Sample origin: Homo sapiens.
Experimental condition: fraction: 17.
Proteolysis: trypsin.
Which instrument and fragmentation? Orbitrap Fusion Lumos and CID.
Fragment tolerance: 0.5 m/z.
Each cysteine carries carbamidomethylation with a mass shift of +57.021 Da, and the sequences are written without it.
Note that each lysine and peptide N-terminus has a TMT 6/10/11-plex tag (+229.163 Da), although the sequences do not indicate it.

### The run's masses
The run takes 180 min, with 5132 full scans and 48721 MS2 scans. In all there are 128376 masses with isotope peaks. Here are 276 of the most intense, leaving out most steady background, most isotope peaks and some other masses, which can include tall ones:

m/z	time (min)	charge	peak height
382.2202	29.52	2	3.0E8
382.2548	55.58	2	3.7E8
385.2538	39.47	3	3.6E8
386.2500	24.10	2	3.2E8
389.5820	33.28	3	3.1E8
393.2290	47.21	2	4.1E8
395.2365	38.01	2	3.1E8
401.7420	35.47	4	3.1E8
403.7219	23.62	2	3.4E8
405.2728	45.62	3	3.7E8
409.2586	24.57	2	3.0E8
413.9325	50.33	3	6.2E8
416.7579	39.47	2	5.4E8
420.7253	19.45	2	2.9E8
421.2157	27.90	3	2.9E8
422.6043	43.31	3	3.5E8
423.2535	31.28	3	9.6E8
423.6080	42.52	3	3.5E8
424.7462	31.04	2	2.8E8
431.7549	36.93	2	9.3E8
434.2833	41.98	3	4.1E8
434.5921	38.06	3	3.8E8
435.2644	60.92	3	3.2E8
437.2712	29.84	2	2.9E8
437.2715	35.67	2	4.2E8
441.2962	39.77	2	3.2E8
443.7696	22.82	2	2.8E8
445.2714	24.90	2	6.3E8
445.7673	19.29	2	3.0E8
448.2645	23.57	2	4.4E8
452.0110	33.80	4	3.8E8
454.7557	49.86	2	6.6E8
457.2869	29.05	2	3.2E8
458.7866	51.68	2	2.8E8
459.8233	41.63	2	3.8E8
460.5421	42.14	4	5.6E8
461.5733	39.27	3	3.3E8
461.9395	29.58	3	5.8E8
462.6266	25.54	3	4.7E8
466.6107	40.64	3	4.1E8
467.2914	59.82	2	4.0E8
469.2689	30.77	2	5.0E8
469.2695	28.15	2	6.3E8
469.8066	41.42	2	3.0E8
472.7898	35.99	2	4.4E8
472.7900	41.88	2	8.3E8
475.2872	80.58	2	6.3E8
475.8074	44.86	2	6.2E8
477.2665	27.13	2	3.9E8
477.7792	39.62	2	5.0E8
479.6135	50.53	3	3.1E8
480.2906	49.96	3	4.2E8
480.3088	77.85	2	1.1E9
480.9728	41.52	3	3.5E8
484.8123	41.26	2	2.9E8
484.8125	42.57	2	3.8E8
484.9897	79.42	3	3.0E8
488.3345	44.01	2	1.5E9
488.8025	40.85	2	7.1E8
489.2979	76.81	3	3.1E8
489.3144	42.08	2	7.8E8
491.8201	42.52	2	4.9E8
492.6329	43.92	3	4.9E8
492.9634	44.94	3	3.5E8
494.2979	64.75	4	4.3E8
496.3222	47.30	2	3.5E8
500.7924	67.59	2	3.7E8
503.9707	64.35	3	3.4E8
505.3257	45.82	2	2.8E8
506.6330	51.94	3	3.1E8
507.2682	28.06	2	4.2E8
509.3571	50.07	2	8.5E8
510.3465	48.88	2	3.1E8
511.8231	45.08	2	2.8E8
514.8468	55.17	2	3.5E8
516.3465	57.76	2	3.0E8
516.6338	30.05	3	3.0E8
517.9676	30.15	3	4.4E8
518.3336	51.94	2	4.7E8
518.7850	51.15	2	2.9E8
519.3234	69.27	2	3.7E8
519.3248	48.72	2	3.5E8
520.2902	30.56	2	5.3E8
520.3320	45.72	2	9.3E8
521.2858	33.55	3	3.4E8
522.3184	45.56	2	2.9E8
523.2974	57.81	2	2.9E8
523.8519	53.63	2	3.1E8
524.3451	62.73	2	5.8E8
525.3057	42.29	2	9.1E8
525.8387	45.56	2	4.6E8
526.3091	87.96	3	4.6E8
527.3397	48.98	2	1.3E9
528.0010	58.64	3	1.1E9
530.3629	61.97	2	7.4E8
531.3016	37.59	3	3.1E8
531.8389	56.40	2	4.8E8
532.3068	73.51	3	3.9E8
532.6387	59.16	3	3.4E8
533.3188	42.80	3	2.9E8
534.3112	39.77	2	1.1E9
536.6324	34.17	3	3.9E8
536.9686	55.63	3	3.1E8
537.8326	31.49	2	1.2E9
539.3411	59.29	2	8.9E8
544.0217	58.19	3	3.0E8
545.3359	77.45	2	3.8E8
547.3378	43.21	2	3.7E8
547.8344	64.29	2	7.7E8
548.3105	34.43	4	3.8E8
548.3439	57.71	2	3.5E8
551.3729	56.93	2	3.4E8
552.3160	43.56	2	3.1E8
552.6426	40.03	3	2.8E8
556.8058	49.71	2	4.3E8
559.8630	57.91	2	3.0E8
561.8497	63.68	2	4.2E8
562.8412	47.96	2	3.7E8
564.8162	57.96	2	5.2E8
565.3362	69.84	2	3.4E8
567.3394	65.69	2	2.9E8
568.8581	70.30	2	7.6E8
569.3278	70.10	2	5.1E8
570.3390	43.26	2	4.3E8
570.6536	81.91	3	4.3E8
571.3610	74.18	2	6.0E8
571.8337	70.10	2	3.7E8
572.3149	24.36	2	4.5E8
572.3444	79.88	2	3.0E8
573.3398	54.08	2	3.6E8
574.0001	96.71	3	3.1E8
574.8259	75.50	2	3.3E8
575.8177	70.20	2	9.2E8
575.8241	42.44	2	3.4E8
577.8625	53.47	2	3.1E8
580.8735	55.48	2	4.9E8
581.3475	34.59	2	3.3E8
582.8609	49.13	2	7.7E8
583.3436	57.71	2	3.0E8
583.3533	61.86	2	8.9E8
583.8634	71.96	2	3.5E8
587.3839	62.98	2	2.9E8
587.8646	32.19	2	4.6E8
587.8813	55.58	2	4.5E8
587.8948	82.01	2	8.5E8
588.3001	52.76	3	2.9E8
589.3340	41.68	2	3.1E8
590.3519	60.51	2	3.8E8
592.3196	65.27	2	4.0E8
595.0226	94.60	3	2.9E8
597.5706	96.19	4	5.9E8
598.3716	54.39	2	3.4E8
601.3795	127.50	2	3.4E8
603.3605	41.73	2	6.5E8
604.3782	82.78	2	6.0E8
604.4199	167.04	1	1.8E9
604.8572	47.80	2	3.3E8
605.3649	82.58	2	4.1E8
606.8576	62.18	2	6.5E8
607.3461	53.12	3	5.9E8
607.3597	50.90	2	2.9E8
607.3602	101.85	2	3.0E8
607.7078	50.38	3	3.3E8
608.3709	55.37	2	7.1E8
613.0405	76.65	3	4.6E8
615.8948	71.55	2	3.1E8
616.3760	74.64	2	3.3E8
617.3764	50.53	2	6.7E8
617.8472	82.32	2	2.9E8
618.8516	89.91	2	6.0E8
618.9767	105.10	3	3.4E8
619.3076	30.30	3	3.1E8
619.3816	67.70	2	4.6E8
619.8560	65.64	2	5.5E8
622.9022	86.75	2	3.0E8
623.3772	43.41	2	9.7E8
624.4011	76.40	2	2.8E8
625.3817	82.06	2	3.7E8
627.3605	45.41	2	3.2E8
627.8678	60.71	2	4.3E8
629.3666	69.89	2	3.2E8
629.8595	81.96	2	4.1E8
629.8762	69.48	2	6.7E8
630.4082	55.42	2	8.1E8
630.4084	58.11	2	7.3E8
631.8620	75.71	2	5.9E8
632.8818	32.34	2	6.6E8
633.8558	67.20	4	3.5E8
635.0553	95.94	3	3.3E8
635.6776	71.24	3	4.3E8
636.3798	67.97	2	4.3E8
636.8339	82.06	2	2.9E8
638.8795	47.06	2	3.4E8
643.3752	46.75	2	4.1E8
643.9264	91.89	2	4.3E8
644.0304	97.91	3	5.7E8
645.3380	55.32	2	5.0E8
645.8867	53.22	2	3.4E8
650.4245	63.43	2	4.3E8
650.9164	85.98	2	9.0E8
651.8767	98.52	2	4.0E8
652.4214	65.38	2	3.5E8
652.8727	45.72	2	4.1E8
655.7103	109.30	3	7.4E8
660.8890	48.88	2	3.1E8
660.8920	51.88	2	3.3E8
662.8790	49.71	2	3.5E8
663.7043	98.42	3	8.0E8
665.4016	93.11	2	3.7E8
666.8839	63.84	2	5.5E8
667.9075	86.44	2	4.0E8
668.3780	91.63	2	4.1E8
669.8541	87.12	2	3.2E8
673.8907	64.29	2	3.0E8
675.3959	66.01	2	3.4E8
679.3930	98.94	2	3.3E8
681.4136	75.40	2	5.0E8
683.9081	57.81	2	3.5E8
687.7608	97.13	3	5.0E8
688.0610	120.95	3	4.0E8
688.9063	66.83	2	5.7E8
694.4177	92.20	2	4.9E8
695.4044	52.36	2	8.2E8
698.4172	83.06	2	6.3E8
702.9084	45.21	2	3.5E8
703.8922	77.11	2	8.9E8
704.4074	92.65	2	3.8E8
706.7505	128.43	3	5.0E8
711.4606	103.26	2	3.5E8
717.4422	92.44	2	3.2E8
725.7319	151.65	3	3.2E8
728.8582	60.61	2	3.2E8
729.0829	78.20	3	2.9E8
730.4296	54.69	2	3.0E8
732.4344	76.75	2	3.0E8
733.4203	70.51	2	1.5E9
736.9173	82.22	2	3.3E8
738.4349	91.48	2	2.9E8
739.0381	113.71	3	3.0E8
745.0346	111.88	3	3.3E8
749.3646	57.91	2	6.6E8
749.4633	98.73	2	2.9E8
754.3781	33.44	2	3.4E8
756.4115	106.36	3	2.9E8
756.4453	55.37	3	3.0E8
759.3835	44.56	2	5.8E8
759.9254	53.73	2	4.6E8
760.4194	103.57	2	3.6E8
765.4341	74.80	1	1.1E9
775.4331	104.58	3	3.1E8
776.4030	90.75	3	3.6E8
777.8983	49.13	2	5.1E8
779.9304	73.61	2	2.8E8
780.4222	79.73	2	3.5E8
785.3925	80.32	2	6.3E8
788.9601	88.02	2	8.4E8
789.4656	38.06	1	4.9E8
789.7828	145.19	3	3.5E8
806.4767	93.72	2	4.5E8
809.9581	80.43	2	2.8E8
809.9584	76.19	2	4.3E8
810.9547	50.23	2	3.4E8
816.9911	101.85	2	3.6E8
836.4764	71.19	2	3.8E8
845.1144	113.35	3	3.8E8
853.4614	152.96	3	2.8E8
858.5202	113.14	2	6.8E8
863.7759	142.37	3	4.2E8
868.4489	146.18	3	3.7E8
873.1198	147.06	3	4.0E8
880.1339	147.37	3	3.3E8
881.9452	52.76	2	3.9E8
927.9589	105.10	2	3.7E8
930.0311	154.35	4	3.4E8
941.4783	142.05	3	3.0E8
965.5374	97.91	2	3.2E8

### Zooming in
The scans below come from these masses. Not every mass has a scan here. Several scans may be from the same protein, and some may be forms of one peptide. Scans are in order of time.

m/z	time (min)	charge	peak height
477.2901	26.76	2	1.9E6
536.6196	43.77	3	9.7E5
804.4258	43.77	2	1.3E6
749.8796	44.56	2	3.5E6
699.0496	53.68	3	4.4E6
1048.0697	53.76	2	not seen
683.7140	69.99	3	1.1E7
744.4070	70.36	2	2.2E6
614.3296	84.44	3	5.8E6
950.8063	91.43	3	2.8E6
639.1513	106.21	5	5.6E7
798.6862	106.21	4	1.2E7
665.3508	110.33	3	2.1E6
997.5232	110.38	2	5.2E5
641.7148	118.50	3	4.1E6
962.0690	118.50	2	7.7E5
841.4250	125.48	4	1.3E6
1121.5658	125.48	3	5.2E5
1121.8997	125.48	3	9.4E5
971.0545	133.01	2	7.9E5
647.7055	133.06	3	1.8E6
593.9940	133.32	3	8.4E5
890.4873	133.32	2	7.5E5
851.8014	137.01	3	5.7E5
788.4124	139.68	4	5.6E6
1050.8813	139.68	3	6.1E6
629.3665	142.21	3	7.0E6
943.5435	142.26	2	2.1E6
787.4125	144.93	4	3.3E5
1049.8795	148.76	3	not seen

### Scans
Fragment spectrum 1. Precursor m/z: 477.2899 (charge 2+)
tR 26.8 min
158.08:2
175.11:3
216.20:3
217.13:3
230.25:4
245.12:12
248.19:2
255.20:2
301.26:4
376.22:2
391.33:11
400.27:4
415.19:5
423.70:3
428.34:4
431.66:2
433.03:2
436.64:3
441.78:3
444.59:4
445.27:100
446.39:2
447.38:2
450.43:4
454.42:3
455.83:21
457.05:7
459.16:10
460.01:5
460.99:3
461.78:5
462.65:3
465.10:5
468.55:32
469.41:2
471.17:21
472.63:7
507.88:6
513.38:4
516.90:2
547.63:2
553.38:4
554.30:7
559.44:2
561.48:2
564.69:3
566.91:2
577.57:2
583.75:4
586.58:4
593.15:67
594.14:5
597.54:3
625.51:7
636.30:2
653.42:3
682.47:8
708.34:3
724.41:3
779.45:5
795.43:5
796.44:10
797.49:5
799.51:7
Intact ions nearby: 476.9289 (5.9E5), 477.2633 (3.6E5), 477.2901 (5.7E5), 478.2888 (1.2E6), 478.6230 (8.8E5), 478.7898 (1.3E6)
Peak labels:
175.11 → y1
400.27 → y4
653.42 → y7
301.26 → b1
554.30 → b4
708.34 → b6
779.45 → b7
158.08 → y1-NH3
636.30 → y7-NH3
468.55 → p-H2O^2
Top hit: AGVPPGAR - 0.40; something unlisted - 0.60
From: Na(+)/H(+) exchange regulatory cofactor NHE-RF4 (NHERF4, Q86UT5), if the peptide is right

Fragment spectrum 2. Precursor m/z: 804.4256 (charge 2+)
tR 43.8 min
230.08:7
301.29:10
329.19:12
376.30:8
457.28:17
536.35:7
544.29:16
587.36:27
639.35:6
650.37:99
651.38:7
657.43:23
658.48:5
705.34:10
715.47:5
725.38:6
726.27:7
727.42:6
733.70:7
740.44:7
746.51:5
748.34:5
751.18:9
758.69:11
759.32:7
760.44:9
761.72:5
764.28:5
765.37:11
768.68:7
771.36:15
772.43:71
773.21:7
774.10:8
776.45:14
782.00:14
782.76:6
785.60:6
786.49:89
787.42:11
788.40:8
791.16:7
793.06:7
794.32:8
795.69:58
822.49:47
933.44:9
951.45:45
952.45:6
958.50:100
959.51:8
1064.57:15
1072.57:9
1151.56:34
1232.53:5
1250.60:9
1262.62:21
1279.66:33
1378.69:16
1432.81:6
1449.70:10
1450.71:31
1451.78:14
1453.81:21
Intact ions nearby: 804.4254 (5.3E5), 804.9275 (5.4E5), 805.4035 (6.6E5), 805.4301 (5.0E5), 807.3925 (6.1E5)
Peak labels:
376.30 → y1
536.35 → y2
650.37 → y3
765.37 → y4
822.49 → y5
951.45 → y6
1064.57 → y7
1151.56 → y8
1279.66 → y9
329.19 → b1
457.28 → b2
544.29 → b3
657.43 → b4
786.49 → b5
958.50 → b7
1072.57 → b8
1232.53 → b9
748.34 → y4-NH3
933.44 → y6-H2O
1262.62 → y9-NH3
639.35 → b4-H2O
301.29 → a1
795.69 → p-H2O^2
651.38 → y3 M+1
658.48 → b4 M+1
787.42 → b5 M+1
952.45 → y6 M+1
959.51 → b7 M+1
Top hit: VQSIEGDNCK - 0.99
From: Protein FAM185A (FAM185A, Q8N0U4)

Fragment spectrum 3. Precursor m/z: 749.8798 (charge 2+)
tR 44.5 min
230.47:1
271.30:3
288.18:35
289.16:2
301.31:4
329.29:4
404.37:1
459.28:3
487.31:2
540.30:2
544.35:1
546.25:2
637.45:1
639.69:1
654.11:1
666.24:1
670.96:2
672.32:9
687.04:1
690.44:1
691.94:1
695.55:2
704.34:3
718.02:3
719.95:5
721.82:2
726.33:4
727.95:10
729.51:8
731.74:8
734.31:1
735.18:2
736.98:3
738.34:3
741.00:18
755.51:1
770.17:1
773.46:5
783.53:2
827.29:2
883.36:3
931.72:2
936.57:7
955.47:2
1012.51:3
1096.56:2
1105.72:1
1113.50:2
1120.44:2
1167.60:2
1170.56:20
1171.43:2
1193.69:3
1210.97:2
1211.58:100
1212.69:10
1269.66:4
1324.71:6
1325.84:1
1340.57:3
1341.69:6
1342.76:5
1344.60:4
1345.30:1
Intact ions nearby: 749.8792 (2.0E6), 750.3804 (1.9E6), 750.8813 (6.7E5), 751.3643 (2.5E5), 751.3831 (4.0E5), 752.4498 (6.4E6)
Peak labels:
288.18 → y2
726.33 → y5
827.29 → y6
1012.51 → y8
1113.50 → y9
1170.56 → y10
329.29 → b1
487.31 → b3
672.32 → b5
773.46 → b6
936.57 → b7
1211.58 → b9
1324.71 → b10
271.30 → y2-NH3
1193.69 → b9-H2O
301.31 → a1
459.28 → a3
741.00 → p-H2O^2
1171.43 → y10 M+1
1212.69 → b9 M+1
1325.84 → b10 M+1
Top hit: VGTGQTYCDLR - 0.99
From: Signal recognition particle receptor subunit alpha (SRPRA, P08240)

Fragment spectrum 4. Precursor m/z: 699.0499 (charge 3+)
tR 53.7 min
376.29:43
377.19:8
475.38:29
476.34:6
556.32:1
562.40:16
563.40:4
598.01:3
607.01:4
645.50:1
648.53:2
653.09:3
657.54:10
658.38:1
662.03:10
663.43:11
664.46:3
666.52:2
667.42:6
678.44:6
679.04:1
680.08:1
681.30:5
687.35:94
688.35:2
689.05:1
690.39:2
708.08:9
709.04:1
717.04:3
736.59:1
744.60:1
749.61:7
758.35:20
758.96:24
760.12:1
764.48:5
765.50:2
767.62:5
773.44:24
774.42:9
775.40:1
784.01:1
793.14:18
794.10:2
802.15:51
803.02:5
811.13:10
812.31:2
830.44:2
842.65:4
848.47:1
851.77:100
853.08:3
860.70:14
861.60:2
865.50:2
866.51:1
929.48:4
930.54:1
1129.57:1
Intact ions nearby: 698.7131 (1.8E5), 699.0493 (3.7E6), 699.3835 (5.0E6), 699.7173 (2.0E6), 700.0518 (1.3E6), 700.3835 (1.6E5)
Peak labels:
376.29 → y1
475.38 → y2
562.40 → y3
663.43 → y4
764.48 → y5
865.50 → y6
662.03 → y11^2
773.44 → b5
1129.57 → b9
666.52 → b11^2
717.04 → b12^2
767.62 → b13^2
811.13 → b14^2
860.70 → b15^2
607.01 → b10-H2O^2
657.54 → b11-H2O^2
708.08 → b12-H2O^2
758.35 → b13-H2O^2
802.15 → b14-H2O^2
851.77 → b15-H2O^2
377.19 → y1 M+1
476.34 → y2 M+1
563.40 → y3 M+1
664.46 → y4 M+1
765.50 → y5 M+1
774.42 → b5 M+1
866.51 → y6 M+1
Top hit: EM(ox)APVPGTTTTTTSVK - 0.99
From: E3 ubiquitin-protein ligase BRE1B (RNF40, O75150)

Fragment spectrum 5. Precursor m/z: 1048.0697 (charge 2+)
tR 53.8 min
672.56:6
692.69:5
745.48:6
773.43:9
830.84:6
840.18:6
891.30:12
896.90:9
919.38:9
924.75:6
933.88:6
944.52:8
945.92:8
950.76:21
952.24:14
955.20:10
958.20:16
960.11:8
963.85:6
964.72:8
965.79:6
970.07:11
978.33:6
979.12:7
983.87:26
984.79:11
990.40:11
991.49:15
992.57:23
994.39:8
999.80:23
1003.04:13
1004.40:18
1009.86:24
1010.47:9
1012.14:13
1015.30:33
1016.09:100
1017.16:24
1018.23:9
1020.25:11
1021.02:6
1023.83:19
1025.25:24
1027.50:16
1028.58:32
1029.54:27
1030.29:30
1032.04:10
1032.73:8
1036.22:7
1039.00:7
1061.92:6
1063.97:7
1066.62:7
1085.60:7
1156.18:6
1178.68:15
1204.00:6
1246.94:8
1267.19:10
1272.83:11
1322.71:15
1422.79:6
Peak labels:
1322.71 → y11
773.43 → b5
1028.58 → b8
1010.47 → b8-H2O
745.48 → a5
Top hit: EM(ox)APVPGTTTTTTSVK - 0.60; something unlisted - 0.40
From: E3 ubiquitin-protein ligase BRE1B (RNF40, O75150), if the peptide is right

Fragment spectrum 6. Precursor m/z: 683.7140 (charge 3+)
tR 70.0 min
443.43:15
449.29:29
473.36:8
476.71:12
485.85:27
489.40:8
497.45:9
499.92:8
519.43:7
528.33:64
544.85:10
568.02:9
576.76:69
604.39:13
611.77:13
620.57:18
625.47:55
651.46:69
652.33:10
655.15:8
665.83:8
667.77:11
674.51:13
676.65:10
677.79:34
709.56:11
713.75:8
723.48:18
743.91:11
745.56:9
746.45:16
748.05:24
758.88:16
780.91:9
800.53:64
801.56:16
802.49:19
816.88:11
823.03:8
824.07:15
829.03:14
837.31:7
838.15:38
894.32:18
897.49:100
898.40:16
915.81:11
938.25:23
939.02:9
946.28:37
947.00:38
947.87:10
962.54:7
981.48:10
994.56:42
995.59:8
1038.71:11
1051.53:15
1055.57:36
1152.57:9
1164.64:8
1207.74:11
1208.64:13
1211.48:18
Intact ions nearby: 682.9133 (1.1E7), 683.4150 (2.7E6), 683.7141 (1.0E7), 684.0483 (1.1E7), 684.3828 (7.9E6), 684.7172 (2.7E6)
Peak labels:
604.39 → y6
800.53 → y8
897.49 → y9
449.29 → y9^2
994.56 → y10
1051.53 → y11
1164.64 → y12
443.43 → b6^2
499.92 → b7^2
1055.57 → b8
528.33 → b8^2
1152.57 → b9
576.76 → b9^2
625.47 → b10^2
723.48 → b12^2
802.49 → b14^2
838.15 → b15^2
938.25 → b17^2
665.83 → y14-H2O^2
981.48 → b7-NH3
519.43 → b8-H2O^2
758.88 → b13^2 or y16-H2O^2
677.79 → p-H2O^3
801.56 → y8 M+1
898.40 → y9 M+1
995.59 → y10 M+1
Top hit: EREGPSLGPPPVASALSR - 0.99
From: E3 ubiquitin-protein ligase BRE1B (RNF40, O75150)

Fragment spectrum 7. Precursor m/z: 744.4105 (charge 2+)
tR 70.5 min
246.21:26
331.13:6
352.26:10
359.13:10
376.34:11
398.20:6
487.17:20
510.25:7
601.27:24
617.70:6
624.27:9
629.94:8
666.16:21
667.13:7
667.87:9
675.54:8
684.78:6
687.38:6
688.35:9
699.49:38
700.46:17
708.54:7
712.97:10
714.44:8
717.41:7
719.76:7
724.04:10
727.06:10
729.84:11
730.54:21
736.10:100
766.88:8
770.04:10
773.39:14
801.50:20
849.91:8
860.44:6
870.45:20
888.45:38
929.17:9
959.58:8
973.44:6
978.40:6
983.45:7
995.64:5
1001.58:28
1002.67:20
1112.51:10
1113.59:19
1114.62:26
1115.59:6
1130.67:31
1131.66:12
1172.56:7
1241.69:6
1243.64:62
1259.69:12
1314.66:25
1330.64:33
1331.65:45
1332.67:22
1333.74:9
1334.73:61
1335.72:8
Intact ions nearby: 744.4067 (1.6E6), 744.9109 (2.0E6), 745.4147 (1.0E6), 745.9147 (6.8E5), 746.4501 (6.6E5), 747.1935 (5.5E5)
Peak labels: none made
Top hit: unknown

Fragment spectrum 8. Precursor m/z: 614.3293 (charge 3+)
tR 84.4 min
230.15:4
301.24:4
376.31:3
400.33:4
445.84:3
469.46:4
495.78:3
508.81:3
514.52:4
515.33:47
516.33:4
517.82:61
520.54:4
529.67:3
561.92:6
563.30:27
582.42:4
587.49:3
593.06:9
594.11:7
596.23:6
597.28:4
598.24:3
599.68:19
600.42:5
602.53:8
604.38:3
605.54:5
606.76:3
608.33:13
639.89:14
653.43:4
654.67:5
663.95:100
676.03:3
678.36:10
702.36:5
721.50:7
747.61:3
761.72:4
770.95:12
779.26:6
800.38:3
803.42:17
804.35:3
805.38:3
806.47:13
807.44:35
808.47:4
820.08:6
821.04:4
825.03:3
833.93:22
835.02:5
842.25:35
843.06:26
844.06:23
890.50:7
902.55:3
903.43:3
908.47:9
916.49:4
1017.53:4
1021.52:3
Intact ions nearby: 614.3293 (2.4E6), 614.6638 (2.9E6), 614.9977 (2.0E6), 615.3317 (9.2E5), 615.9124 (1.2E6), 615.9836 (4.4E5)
Peak labels:
563.30 → y5
517.82 → y9^2
582.42 → y10^2
663.95 → y11^2
721.50 → y12^2
770.95 → y13^2
301.24 → b1
400.33 → b2
515.33 → b3
678.36 → b4
807.44 → b5
908.47 → b6
1021.52 → b7
561.92 → b8^2
639.89 → b9^2
833.93 → b13^2
702.36 → y6-NH3
803.42 → y7-NH3
890.50 → b6-H2O
608.33 → p-H2O^3
516.33 → b3 M+1
804.35 → y7-NH3 M+1
808.47 → b5 M+1
Top hit: AVDYETLTRPFSGR - 0.99
From: Small ribosomal subunit protein mS34 (MRPS34, P82930)

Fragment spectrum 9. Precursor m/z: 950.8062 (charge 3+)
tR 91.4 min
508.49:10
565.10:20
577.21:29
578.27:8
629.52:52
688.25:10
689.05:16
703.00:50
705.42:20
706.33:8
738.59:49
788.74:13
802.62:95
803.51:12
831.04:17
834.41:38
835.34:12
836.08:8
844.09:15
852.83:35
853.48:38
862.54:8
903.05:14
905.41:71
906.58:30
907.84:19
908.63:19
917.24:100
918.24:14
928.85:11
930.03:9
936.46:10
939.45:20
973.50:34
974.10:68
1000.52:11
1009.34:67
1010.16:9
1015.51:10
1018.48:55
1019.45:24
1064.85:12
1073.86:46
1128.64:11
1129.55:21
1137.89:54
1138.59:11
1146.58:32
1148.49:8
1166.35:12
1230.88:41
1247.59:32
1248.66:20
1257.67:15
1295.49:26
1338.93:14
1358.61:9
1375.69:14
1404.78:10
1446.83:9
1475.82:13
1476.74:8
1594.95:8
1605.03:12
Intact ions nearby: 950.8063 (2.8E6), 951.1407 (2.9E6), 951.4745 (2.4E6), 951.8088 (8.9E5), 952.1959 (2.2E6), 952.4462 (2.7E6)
Peak labels:
577.21 → y5
705.42 → y6
834.41 → y7
905.41 → y8
1018.48 → y9
1146.58 → y10
1247.59 → y11
1375.69 → y12
1446.83 → y13
1015.51 → b7
508.49 → b7^2
1128.64 → b8
565.10 → b8^2
1257.67 → b9
629.52 → b9^2
1404.78 → b10
703.00 → b10^2
1475.82 → b11
738.59 → b11^2
802.62 → b12^2
852.83 → b13^2
917.24 → b14^2
973.50 → b15^2
1009.34 → b16^2
1073.86 → b17^2
1137.89 → b18^2
1166.35 → b19^2
1230.88 → b20^2
1295.49 → b21^2
1338.93 → b22^2
1129.55 → y10-NH3
1358.61 → y12-NH3
844.09 → b13-H2O^2
688.25 → y6-NH3 or y12^2
578.27 → y5 M+1
706.33 → y6 M+1
835.34 → y7 M+1
906.58 → y8 M+1
1019.45 → y9 M+1
1248.66 → y11 M+1
1476.74 → b11 M+1
Top hit: QRETEAALEFAQTQLAEQGEESR - 0.99
From: Glucose-induced degradation protein 8 homolog (GID8, Q9NWU2)

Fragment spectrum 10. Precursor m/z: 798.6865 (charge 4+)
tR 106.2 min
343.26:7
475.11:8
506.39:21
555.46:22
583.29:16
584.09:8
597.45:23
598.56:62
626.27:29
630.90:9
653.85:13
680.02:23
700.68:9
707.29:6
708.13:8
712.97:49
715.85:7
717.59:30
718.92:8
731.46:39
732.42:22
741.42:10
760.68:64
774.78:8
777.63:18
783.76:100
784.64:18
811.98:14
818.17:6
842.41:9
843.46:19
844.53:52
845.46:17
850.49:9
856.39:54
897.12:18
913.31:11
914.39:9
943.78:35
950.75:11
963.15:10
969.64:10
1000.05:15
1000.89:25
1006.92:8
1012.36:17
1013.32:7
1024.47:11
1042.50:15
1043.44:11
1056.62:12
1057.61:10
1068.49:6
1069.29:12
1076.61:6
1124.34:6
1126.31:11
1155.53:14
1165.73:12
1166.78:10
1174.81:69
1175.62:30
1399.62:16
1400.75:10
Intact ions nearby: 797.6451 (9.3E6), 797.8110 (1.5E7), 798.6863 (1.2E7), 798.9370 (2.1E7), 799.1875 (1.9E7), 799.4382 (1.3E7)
Peak labels:
626.27 → y5
741.42 → y6
842.41 → y7
913.31 → y8
1042.50 → y9
1155.53 → y10
1399.62 → y12
700.68 → y12^2
943.78 → y14^2
1000.05 → y15^2
1068.49 → y16^2
712.97 → y16^3
1126.31 → y17^2
1174.81 → y18^2
783.76 → y18^3
950.75 → y22^3
343.26 → b1
506.39 → b2
731.46 → b4
844.53 → b5
1056.62 → b7
597.45 → b8^2
653.85 → b9^2
897.12 → b11^2
598.56 → b11^3
630.90 → b12^3
680.02 → b13^3
717.59 → b14^3
760.68 → b15^3
818.17 → b17^3
856.39 → b18^3
1024.47 → y9-H2O
1165.73 → y18-H2O^2 or a8
732.42 → b4 M+1
845.46 → b5 M+1
1043.44 → y9 M+1
1057.61 → b7 M+1
1400.75 → y12 M+1
Top hit: IYPQIPDHLKEPFLEATDNSHLR - 0.99
From: Squalene monooxygenase (SQLE, Q14534)

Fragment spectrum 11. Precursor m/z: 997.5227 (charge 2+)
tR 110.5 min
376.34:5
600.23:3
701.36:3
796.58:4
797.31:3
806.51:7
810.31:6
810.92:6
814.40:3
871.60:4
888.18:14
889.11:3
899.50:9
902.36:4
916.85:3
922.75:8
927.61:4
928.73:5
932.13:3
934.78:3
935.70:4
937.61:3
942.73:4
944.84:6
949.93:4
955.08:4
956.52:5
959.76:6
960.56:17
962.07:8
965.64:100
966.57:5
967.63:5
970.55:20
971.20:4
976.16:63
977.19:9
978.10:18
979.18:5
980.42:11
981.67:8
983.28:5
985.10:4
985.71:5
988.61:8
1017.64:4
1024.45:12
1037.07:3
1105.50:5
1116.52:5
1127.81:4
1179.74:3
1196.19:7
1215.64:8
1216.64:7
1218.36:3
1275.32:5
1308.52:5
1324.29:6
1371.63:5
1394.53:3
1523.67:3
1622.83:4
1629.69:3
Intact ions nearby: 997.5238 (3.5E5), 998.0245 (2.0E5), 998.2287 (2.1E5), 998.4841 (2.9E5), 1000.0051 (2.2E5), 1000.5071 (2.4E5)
Peak labels:
927.61 → y8
1024.45 → y9
1523.67 → y14
1622.83 → y15
600.23 → b4
701.36 → b5
814.40 → b6
871.60 → b7
970.55 → b8
1105.50 → y10-H2O
796.58 → b6-H2O
988.61 → p-H2O^2
Top hit: AAVETLGVPCFLGGM(ox)AR - 0.90
From: 2-hydroxyacyl-CoA lyase 2 (ILVBL, A1L0T0)

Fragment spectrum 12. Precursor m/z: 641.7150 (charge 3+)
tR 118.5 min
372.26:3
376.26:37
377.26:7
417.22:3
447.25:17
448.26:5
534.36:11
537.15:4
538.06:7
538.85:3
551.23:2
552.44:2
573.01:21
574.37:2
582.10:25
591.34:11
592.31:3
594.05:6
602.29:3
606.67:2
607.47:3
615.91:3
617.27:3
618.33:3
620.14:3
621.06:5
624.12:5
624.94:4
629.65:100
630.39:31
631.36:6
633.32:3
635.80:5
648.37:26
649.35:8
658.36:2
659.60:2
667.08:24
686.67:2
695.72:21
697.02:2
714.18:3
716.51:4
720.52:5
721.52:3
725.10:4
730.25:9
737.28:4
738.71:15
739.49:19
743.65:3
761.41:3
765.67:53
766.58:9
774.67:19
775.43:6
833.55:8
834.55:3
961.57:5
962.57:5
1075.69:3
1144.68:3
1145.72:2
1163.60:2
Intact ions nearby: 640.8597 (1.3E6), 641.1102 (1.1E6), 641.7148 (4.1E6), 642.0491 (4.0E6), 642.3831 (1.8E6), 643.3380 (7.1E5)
Peak labels:
376.26 → y1
447.25 → y2
534.36 → y3
591.34 → y4
648.37 → y5
761.41 → y6
962.57 → y8
602.29 → y10^2
607.47 → b3
720.52 → b4
833.55 → b5
961.57 → b6
1075.69 → b7
582.10 → b8^2
667.08 → b10^2
695.72 → b11^2
738.71 → b12^2
774.67 → b13^2
574.37 → y4-NH3
630.39 → y5-H2O
1144.68 → b8-H2O
573.01 → b8-H2O^2
629.65 → b9-H2O^2
765.67 → b13-H2O^2
377.26 → y1 M+1
448.26 → y2 M+1
592.31 → y4 M+1
649.35 → y5 M+1
834.55 → b5 M+1
1145.72 → b8-H2O M+1
Top hit: LTYLLQNSLGGSAK - 0.99
From: Kinesin-like protein KIFC1 (KIFC1, Q9BW19)

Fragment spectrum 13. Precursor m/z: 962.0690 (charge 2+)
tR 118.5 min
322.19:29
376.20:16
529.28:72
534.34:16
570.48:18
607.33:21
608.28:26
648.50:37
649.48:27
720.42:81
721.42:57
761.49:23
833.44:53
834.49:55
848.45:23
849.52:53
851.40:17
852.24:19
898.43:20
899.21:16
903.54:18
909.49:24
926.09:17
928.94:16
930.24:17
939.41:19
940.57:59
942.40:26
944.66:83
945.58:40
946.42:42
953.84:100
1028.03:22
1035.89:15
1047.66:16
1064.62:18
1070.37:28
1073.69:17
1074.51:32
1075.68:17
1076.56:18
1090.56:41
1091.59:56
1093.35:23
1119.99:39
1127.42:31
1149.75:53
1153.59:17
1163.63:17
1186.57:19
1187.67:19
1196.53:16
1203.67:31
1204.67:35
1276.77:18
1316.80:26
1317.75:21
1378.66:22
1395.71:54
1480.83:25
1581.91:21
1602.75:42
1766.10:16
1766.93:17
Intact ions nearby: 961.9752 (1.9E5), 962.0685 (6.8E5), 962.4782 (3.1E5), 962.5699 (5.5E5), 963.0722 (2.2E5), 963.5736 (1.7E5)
Same neutral mass as scan 12, in a different charge state and at about the same time. Shared peaks include that scan's b3, b4, b5, y1, y3, y5 and y6.
Peak labels:
376.20 → y1
534.34 → y3
648.50 → y5
761.49 → y6
848.45 → y7
1090.56 → y9
1203.67 → y10
1316.80 → y11
607.33 → b3
720.42 → b4
833.44 → b5
1186.57 → y10-NH3
1047.66 → a7
1317.75 → y11 M+1
Top hit: LTYLLQNSLGGSAK - 0.99
From: Kinesin-like protein KIFC1 (KIFC1, Q9BW19)

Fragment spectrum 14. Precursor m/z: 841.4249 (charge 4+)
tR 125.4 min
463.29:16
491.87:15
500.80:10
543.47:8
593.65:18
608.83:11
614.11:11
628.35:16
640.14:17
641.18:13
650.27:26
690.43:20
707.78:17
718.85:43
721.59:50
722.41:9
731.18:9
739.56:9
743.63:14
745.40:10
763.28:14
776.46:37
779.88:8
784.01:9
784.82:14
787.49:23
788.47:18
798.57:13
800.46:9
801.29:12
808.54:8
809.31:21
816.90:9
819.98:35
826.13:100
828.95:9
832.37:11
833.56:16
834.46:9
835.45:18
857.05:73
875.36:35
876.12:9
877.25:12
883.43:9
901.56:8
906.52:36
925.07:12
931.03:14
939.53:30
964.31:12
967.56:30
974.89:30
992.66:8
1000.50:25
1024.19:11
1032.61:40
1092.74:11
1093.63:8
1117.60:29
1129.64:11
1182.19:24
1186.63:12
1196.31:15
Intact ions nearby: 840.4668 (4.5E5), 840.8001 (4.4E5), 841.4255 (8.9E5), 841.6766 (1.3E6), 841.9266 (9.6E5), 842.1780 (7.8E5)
Peak labels:
463.29 → y2
835.45 → y5
543.47 → y7^2
718.85 → y10^2
776.46 → y11^2
826.13 → y12^2
875.36 → y13^2
939.53 → y14^2
974.89 → y15^2
1032.61 → y16^2
1117.60 → y18^2
1182.19 → y19^2
628.35 → b4
800.46 → b6
901.56 → b7
1000.50 → b8
1129.64 → b9
1186.63 → b10
743.63 → b13^2
857.05 → b15^2
906.52 → b16^2
964.31 → b17^2
992.66 → b18^2
1196.31 → b21^2
883.43 → b7-H2O
Top hit: DLGLGDTVEGLDAQVVN(deam)GYMIHDQESK - 0.99
From: Squalene monooxygenase (SQLE, Q14534)

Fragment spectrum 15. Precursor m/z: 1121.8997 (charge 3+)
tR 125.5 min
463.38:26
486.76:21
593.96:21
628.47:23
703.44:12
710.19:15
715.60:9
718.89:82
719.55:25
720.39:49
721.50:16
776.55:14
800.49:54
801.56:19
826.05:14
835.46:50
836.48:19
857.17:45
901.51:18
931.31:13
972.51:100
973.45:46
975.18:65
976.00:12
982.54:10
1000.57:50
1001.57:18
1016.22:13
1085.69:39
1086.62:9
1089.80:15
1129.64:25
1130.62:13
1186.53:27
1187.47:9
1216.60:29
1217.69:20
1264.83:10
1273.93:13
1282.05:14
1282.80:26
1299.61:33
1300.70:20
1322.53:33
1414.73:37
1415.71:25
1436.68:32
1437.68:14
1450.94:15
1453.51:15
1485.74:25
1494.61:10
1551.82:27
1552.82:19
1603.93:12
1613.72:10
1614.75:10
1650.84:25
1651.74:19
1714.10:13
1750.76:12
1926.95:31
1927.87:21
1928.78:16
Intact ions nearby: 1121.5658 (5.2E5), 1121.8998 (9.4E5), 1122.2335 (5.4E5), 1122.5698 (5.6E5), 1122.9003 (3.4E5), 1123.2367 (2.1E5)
Peak labels:
463.38 → y2
720.39 → y4
835.46 → y5
972.51 → y6
486.76 → y6^2
1085.69 → y7
1216.60 → y8
1436.68 → y10
718.89 → y10^2
1551.82 → y11
776.55 → y11^2
1650.84 → y12
826.05 → y12^2
975.18 → y15^2
1282.05 → y21^2
1453.51 → y25^2
628.47 → b4
800.49 → b6
901.51 → b7
1000.57 → b8
1129.64 → b9
1186.53 → b10
593.96 → b10^2
1299.61 → b11
1414.73 → b12
1485.74 → b13
1613.72 → b14
857.17 → b15^2
1926.95 → b17
1264.83 → b22^2
1322.53 → b23^2
1450.94 → b25^2
1494.61 → b26^2
703.44 → y4-NH3
982.54 → b8-H2O
721.50 → y4 M+1
801.56 → b6 M+1
836.48 → y5 M+1
973.45 → y6 M+1
1001.57 → b8 M+1
1086.62 → y7 M+1
1130.62 → b9 M+1
1187.47 → b10 M+1
1217.69 → y8 M+1
1300.70 → b11 M+1
1415.71 → b12 M+1
1437.68 → y10 M+1
1552.82 → y11 M+1
1614.75 → b14 M+1
1651.74 → y12 M+1
1927.87 → b17 M+1
Top hit: DLGLGDTVEGLDAQVVN(deam)GYMIHDQESK isolated at M+1 - 0.90
From: Squalene monooxygenase (SQLE, Q14534)

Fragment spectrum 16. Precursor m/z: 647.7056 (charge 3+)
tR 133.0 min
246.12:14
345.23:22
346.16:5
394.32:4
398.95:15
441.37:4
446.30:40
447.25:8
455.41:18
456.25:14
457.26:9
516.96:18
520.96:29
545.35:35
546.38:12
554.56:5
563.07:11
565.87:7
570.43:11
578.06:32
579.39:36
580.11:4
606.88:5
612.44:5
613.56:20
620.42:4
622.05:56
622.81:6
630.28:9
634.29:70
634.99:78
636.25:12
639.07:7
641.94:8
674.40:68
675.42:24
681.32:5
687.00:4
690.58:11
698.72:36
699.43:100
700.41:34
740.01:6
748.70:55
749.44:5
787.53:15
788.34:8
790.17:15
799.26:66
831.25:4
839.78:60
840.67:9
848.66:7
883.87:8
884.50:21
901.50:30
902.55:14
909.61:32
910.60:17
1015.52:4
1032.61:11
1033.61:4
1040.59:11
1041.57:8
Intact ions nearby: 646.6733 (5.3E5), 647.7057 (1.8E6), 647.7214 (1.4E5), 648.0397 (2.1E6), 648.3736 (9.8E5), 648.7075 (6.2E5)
Peak labels:
246.12 → y2
345.23 → y3
446.30 → y4
545.35 → y5
674.40 → y6
787.53 → y7
394.32 → y7^2
901.50 → y8
1032.61 → y9
516.96 → y9^2
622.05 → y11^2
570.43 → b3
699.43 → b4
398.95 → b5^2
909.61 → b6
455.41 → b6^2
1040.59 → b7
520.96 → b7^2
578.06 → b8^2
634.29 → b9^2
698.72 → b10^2
748.70 → b11^2
799.26 → b12^2
848.66 → b13^2
1015.52 → y9-NH3
790.17 → b12-H2O^2
839.78 → b13-H2O^2
884.50 → y8-NH3 or b14^2
641.94 → p-H2O^3
447.25 → y4 M+1
546.38 → y5 M+1
675.42 → y6 M+1
700.41 → b4 M+1
788.34 → y7 M+1
902.55 → y8 M+1
910.60 → b6 M+1
1033.61 → y9 M+1
1041.57 → b7 M+1
Top hit: QVLEPLMNLEVTVAR - 0.99
From: Ribosome-releasing factor 2, mitochondrial (GFM2, Q969S9)

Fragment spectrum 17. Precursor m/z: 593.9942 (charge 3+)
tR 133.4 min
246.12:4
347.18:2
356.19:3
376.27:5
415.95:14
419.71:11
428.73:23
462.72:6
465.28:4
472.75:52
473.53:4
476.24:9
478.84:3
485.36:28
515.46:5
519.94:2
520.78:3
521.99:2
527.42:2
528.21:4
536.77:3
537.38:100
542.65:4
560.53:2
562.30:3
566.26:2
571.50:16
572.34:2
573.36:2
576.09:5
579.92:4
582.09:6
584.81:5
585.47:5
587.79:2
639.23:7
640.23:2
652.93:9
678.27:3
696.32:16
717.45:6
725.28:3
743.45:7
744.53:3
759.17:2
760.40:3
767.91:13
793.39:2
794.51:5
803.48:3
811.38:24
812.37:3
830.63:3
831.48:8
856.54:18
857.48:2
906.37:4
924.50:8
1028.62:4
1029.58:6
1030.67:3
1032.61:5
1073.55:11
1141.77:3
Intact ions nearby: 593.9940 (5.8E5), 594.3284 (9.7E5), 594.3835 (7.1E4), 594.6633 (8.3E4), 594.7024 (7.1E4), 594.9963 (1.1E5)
Peak labels:
246.12 → y2
347.18 → y3
476.24 → y4
639.23 → y5
696.32 → y6
811.38 → y7
924.50 → y8
462.72 → y8^2
527.42 → b3
743.45 → b5
856.54 → b6
428.73 → b6^2
485.36 → b7^2
1141.77 → b9
571.50 → b9^2
652.93 → b10^2
717.45 → b11^2
767.91 → b12^2
803.48 → b13^2
793.39 → y7-H2O
640.23 → y5 M+1
744.53 → b5 M+1
812.37 → y7 M+1
857.48 → b6 M+1
Top hit: ALIDTLLDGYETAR - 0.99
From: Protein C1orf43 (C1orf43, Q9BWL3)

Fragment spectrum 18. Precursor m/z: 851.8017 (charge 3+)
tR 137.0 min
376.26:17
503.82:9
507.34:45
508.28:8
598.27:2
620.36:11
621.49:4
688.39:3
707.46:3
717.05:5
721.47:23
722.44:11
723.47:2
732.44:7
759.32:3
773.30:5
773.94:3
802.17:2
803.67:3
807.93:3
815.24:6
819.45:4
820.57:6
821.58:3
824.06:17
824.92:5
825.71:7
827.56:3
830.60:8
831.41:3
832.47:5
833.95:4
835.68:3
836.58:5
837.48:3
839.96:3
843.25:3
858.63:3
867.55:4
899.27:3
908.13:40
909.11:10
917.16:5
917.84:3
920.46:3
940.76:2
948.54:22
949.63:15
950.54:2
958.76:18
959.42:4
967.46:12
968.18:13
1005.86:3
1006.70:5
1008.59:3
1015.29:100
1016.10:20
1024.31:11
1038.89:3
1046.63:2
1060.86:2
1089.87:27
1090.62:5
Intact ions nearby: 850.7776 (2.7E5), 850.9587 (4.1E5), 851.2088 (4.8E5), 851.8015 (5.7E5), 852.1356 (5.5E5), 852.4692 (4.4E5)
Peak labels:
376.26 → y1
507.34 → y2
620.36 → y3
721.47 → y4
820.57 → y5
1008.59 → y7
968.18 → y16^2
732.44 → b4
819.45 → b5
948.54 → b6
824.06 → b13^2
967.46 → b16^2
1024.31 → b17^2
1089.87 → b18^2
908.13 → b15-H2O^2
958.76 → b16-H2O^2
1015.29 → b17-H2O^2
508.28 → y2 M+1
621.49 → y3 M+1
722.44 → y4 M+1
821.58 → y5 M+1
949.63 → b6 M+1
Top hit: FELLSEPQSGDLTSVTLMK - 0.99
From: WD repeat-containing protein 55 (WDR55, Q9H6Y2)

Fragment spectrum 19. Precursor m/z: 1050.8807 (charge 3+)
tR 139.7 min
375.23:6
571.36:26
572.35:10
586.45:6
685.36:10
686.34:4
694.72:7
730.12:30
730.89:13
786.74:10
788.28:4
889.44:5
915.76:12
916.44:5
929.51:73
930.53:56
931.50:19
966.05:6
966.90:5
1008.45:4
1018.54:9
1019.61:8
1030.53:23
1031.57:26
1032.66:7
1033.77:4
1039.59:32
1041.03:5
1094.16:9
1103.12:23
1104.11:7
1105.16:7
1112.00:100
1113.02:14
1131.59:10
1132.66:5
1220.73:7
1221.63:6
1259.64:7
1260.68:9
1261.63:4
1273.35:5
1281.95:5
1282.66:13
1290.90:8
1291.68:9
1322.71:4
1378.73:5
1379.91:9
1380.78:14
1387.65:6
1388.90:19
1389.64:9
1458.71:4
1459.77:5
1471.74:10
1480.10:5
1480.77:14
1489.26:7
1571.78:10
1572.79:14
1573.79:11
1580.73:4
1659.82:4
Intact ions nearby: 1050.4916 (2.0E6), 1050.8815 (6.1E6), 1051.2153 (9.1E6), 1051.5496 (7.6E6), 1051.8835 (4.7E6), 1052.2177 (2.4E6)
Peak labels:
375.23 → y3
571.36 → y5
685.36 → y6
929.51 → y8
1030.53 → y9
1220.73 → y10
1378.73 → y12
1389.64 → y25^2
586.45 → b4
788.28 → b6
889.44 → b7
1018.54 → b8
1259.64 → b10
1387.65 → b11
1458.71 → b12
730.12 → b12^2
1571.78 → b13
786.74 → b13^2
915.76 → b16^2
966.05 → b17^2
1112.00 → b19^2
1290.90 → b22^2
1388.90 → b24^2
1379.91 → b24-H2O^2
1131.59 → b9 or y20^2
572.35 → y5 M+1
686.34 → y6 M+1
930.53 → y8 M+1
1221.63 → y10 M+1
Top hit: SGVISDTELQQALSNGTW(kyn)TPFNPVTVR - 0.90
From: Programmed cell death protein 6 (PDCD6, O75340)

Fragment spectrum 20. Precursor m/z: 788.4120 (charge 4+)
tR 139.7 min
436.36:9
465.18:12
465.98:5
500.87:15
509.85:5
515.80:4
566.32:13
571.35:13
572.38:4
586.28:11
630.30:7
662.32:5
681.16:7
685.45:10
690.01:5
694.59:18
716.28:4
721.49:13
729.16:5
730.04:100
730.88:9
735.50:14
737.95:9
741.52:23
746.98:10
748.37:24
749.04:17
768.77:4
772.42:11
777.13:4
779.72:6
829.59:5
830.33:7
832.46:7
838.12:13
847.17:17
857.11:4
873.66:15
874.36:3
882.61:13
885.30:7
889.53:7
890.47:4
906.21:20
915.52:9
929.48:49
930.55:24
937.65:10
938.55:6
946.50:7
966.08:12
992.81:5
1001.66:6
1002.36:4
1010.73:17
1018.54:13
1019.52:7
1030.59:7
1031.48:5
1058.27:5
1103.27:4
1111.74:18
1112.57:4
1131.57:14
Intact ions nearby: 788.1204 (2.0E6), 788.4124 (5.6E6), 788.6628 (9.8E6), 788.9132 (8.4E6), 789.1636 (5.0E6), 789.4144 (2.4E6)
The same neutral mass as scan 19, in a different charge state and at about the same time. Recurring here: that scan's b12^2, b16^2, b17^2, b19^2, y5, y6, y8 and y9.
Peak labels:
571.35 → y5
685.45 → y6
832.46 → y7
929.48 → y8
1030.59 → y9
515.80 → y9^2
746.98 → y13^2
847.17 → y15^2
882.61 → y16^2
946.50 → y17^2
1010.73 → y18^2
586.28 → b4
889.53 → b7
1018.54 → b8
730.04 → b12^2
915.52 → b16^2
966.08 → b17^2
1111.74 → b19^2
737.95 → y13-H2O^2
1131.57 → b9 or y20^2
572.38 → y5 M+1
890.47 → b7 M+1
930.55 → y8 M+1
1019.52 → b8 M+1
1031.48 → y9 M+1
Top hit: SGVISDTELQQALSNGTW(kyn)TPFNPVTVR - 0.90
From: Programmed cell death protein 6 (PDCD6, O75340)

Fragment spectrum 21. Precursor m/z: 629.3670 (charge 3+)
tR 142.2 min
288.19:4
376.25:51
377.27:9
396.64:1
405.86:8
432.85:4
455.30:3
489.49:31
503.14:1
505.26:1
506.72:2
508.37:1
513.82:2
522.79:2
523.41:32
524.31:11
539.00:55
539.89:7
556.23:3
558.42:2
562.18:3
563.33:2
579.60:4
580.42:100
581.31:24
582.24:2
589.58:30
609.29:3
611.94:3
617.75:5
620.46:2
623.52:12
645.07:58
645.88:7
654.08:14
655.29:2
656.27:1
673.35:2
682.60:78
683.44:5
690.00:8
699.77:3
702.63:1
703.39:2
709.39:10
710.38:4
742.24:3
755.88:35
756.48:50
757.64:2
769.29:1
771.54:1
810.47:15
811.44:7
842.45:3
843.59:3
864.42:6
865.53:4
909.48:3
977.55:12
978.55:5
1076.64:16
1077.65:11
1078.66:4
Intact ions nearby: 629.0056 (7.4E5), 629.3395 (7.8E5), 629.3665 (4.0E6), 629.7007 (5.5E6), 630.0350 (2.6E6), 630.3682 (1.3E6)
Peak labels:
376.25 → y1
523.41 → y2
580.42 → y3
709.39 → y4
810.47 → y5
405.86 → y5^2
909.48 → y6
455.30 → y6^2
864.42 → b5
977.55 → b6
489.49 → b6^2
1076.64 → b7
539.00 → b7^2
589.58 → b8^2
654.08 → b9^2
682.60 → b10^2
755.88 → b11^2
645.07 → b9-H2O^2
623.52 → p-H2O^3
377.27 → y1 M+1
524.31 → y2 M+1
581.31 → y3 M+1
710.38 → y4 M+1
811.44 → y5 M+1
865.53 → b5 M+1
978.55 → b6 M+1
1077.65 → b7 M+1
Top hit: LIMNYLVTEGFK - 0.99
From: Glucose-induced degradation protein 8 homolog (GID8, Q9NWU2)

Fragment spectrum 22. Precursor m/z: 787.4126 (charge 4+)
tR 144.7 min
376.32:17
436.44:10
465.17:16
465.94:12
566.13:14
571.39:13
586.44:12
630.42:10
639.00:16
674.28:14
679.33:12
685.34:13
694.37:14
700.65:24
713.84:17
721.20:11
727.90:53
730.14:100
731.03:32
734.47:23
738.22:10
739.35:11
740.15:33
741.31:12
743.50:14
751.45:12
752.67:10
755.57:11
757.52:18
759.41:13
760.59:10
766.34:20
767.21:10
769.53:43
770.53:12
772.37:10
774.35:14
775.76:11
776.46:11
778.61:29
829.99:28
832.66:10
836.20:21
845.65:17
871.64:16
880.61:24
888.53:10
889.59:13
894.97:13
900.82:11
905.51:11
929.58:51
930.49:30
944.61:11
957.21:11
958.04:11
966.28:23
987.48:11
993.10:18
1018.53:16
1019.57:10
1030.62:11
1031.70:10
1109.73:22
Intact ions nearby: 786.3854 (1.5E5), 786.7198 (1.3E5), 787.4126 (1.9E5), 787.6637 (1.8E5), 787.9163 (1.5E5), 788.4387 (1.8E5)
Relative to scan 20, the neutral mass is about 4.00 Da lighter. Recurring here: that scan's b8, b12^2, b17^2, y5, y6, y7, y8 and y9. Shifted by that mass, divided by the ion's charge: scan 20's b19^2 to 1109.73, y16^2 to 880.61, y17^2 to 944.61.
Peak labels:
571.39 → y5
685.34 → y6
832.66 → y7
929.58 → y8
1030.62 → y9
880.61 → y16^2
944.61 → y17^2
586.44 → b4
889.59 → b7
1018.53 → b8
730.14 → b12^2
829.99 → b14^2
966.28 → b17^2
1109.73 → b19^2
930.49 → y8 M+1
1019.57 → b8 M+1
Top hit: SGVISDTELQQALSNGTWTPFNPVTVR - 0.90
From: Programmed cell death protein 6 (PDCD6, O75340)

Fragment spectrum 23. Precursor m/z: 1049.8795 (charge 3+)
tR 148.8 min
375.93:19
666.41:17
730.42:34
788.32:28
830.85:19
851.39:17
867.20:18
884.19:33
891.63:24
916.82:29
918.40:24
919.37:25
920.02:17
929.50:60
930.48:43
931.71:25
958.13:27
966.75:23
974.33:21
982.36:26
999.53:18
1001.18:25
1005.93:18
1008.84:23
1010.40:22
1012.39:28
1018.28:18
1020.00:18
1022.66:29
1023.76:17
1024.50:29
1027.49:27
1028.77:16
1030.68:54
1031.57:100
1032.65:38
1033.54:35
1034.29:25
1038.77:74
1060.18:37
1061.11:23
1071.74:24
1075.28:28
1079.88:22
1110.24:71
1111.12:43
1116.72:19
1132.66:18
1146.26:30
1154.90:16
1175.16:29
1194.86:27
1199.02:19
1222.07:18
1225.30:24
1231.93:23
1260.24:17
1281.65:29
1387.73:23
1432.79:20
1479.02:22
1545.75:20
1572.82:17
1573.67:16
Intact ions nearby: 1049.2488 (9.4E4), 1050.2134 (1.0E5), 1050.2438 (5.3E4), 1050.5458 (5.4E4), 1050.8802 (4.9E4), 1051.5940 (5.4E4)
Peak labels:
929.50 → y8
1030.68 → y9
1281.65 → y23^2
730.42 → b12^2
1572.82 → b13
830.85 → b14^2
966.75 → b17^2
1110.24 → b19^2
788.32 → b6 or y14^2
930.48 → y8 M+1
1573.67 → b13 M+1
Top hit: SGVISDTELQ(deam)QALSNGTWTPFNPVTVR - 0.30; SGVISDTELQQALSN(deam)GTWTPFNPVTVR - 0.20; SGVISDTELQQ(deam)ALSNGTWTPFNPVTVR - 0.20; something unlisted - 0.30
The doubt is over which residue is modified.
From: Programmed cell death protein 6 (PDCD6, O75340), if the peptide is right

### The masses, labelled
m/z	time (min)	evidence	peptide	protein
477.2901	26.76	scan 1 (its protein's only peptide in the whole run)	AGVPPGAR (only a guess)	NHERF4, if the peptide is right (rests on one peptide)
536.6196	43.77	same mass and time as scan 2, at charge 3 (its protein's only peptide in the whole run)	VQSIEGDNCK	FAM185A (rests on one peptide)
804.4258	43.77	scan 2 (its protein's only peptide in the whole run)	VQSIEGDNCK	FAM185A (rests on one peptide)
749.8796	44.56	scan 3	VGTGQTYCDLR	SRPRA
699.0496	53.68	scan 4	EM(ox)APVPGTTTTTTSVK	RNF40
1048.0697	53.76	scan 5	EM(ox)APVPGTTTTTTSVK (uncertain)	RNF40, if the peptide is right
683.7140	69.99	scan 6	EREGPSLGPPPVASALSR	RNF40
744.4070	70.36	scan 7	no label	-
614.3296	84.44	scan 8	AVDYETLTRPFSGR	MRPS34
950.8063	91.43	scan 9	QRETEAALEFAQTQLAEQGEESR	GID8
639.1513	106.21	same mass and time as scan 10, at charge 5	IYPQIPDHLKEPFLEATDNSHLR	SQLE
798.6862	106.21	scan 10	IYPQIPDHLKEPFLEATDNSHLR	SQLE
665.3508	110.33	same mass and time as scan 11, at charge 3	AAVETLGVPCFLGGM(ox)AR	ILVBL
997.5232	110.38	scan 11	AAVETLGVPCFLGGM(ox)AR	ILVBL
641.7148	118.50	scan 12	LTYLLQNSLGGSAK	KIFC1
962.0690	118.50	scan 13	LTYLLQNSLGGSAK	KIFC1
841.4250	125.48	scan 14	DLGLGDTVEGLDAQVVN(deam)GYMIHDQESK	SQLE
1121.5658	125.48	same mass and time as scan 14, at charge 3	DLGLGDTVEGLDAQVVN(deam)GYMIHDQESK	SQLE
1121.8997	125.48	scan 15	DLGLGDTVEGLDAQVVN(deam)GYMIHDQESK isolated at M+1	SQLE
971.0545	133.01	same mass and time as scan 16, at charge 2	QVLEPLMNLEVTVAR	GFM2
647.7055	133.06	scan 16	QVLEPLMNLEVTVAR	GFM2
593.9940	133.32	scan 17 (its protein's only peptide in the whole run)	ALIDTLLDGYETAR	C1orf43 (rests on one peptide)
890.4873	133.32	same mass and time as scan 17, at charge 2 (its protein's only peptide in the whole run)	ALIDTLLDGYETAR	C1orf43 (rests on one peptide)
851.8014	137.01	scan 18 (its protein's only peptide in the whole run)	FELLSEPQSGDLTSVTLMK	WDR55 (rests on one peptide)
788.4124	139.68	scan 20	SGVISDTELQQALSNGTW(kyn)TPFNPVTVR	PDCD6
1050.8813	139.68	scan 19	SGVISDTELQQALSNGTW(kyn)TPFNPVTVR	PDCD6
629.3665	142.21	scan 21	LIMNYLVTEGFK	GID8
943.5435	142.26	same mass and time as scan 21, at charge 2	LIMNYLVTEGFK	GID8
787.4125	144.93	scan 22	SGVISDTELQQALSNGTWTPFNPVTVR	PDCD6
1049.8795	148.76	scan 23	SGVISDTELQ(deam)QALSNGTWTPFNPVTVR (only a guess)	PDCD6, if the peptide is right

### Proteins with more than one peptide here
- Scans 4 and 6: 2 peptides of E3 ubiquitin-protein ligase BRE1B (RNF40, O75150). These scans cover residues 563-578 and 616-633 of its 1001 residues. Scan 5 may belong here too.
- Scans 9 and 21: 2 peptides of Glucose-induced degradation protein 8 homolog (GID8, Q9NWU2). These scans cover residues 32-43 and 115-137 of its 228 residues.
- Scans 10, 14 and 15: 2 peptides of Squalene monooxygenase (SQLE, Q14534). These scans cover residues 177-203 and 364-386 of its 574 residues.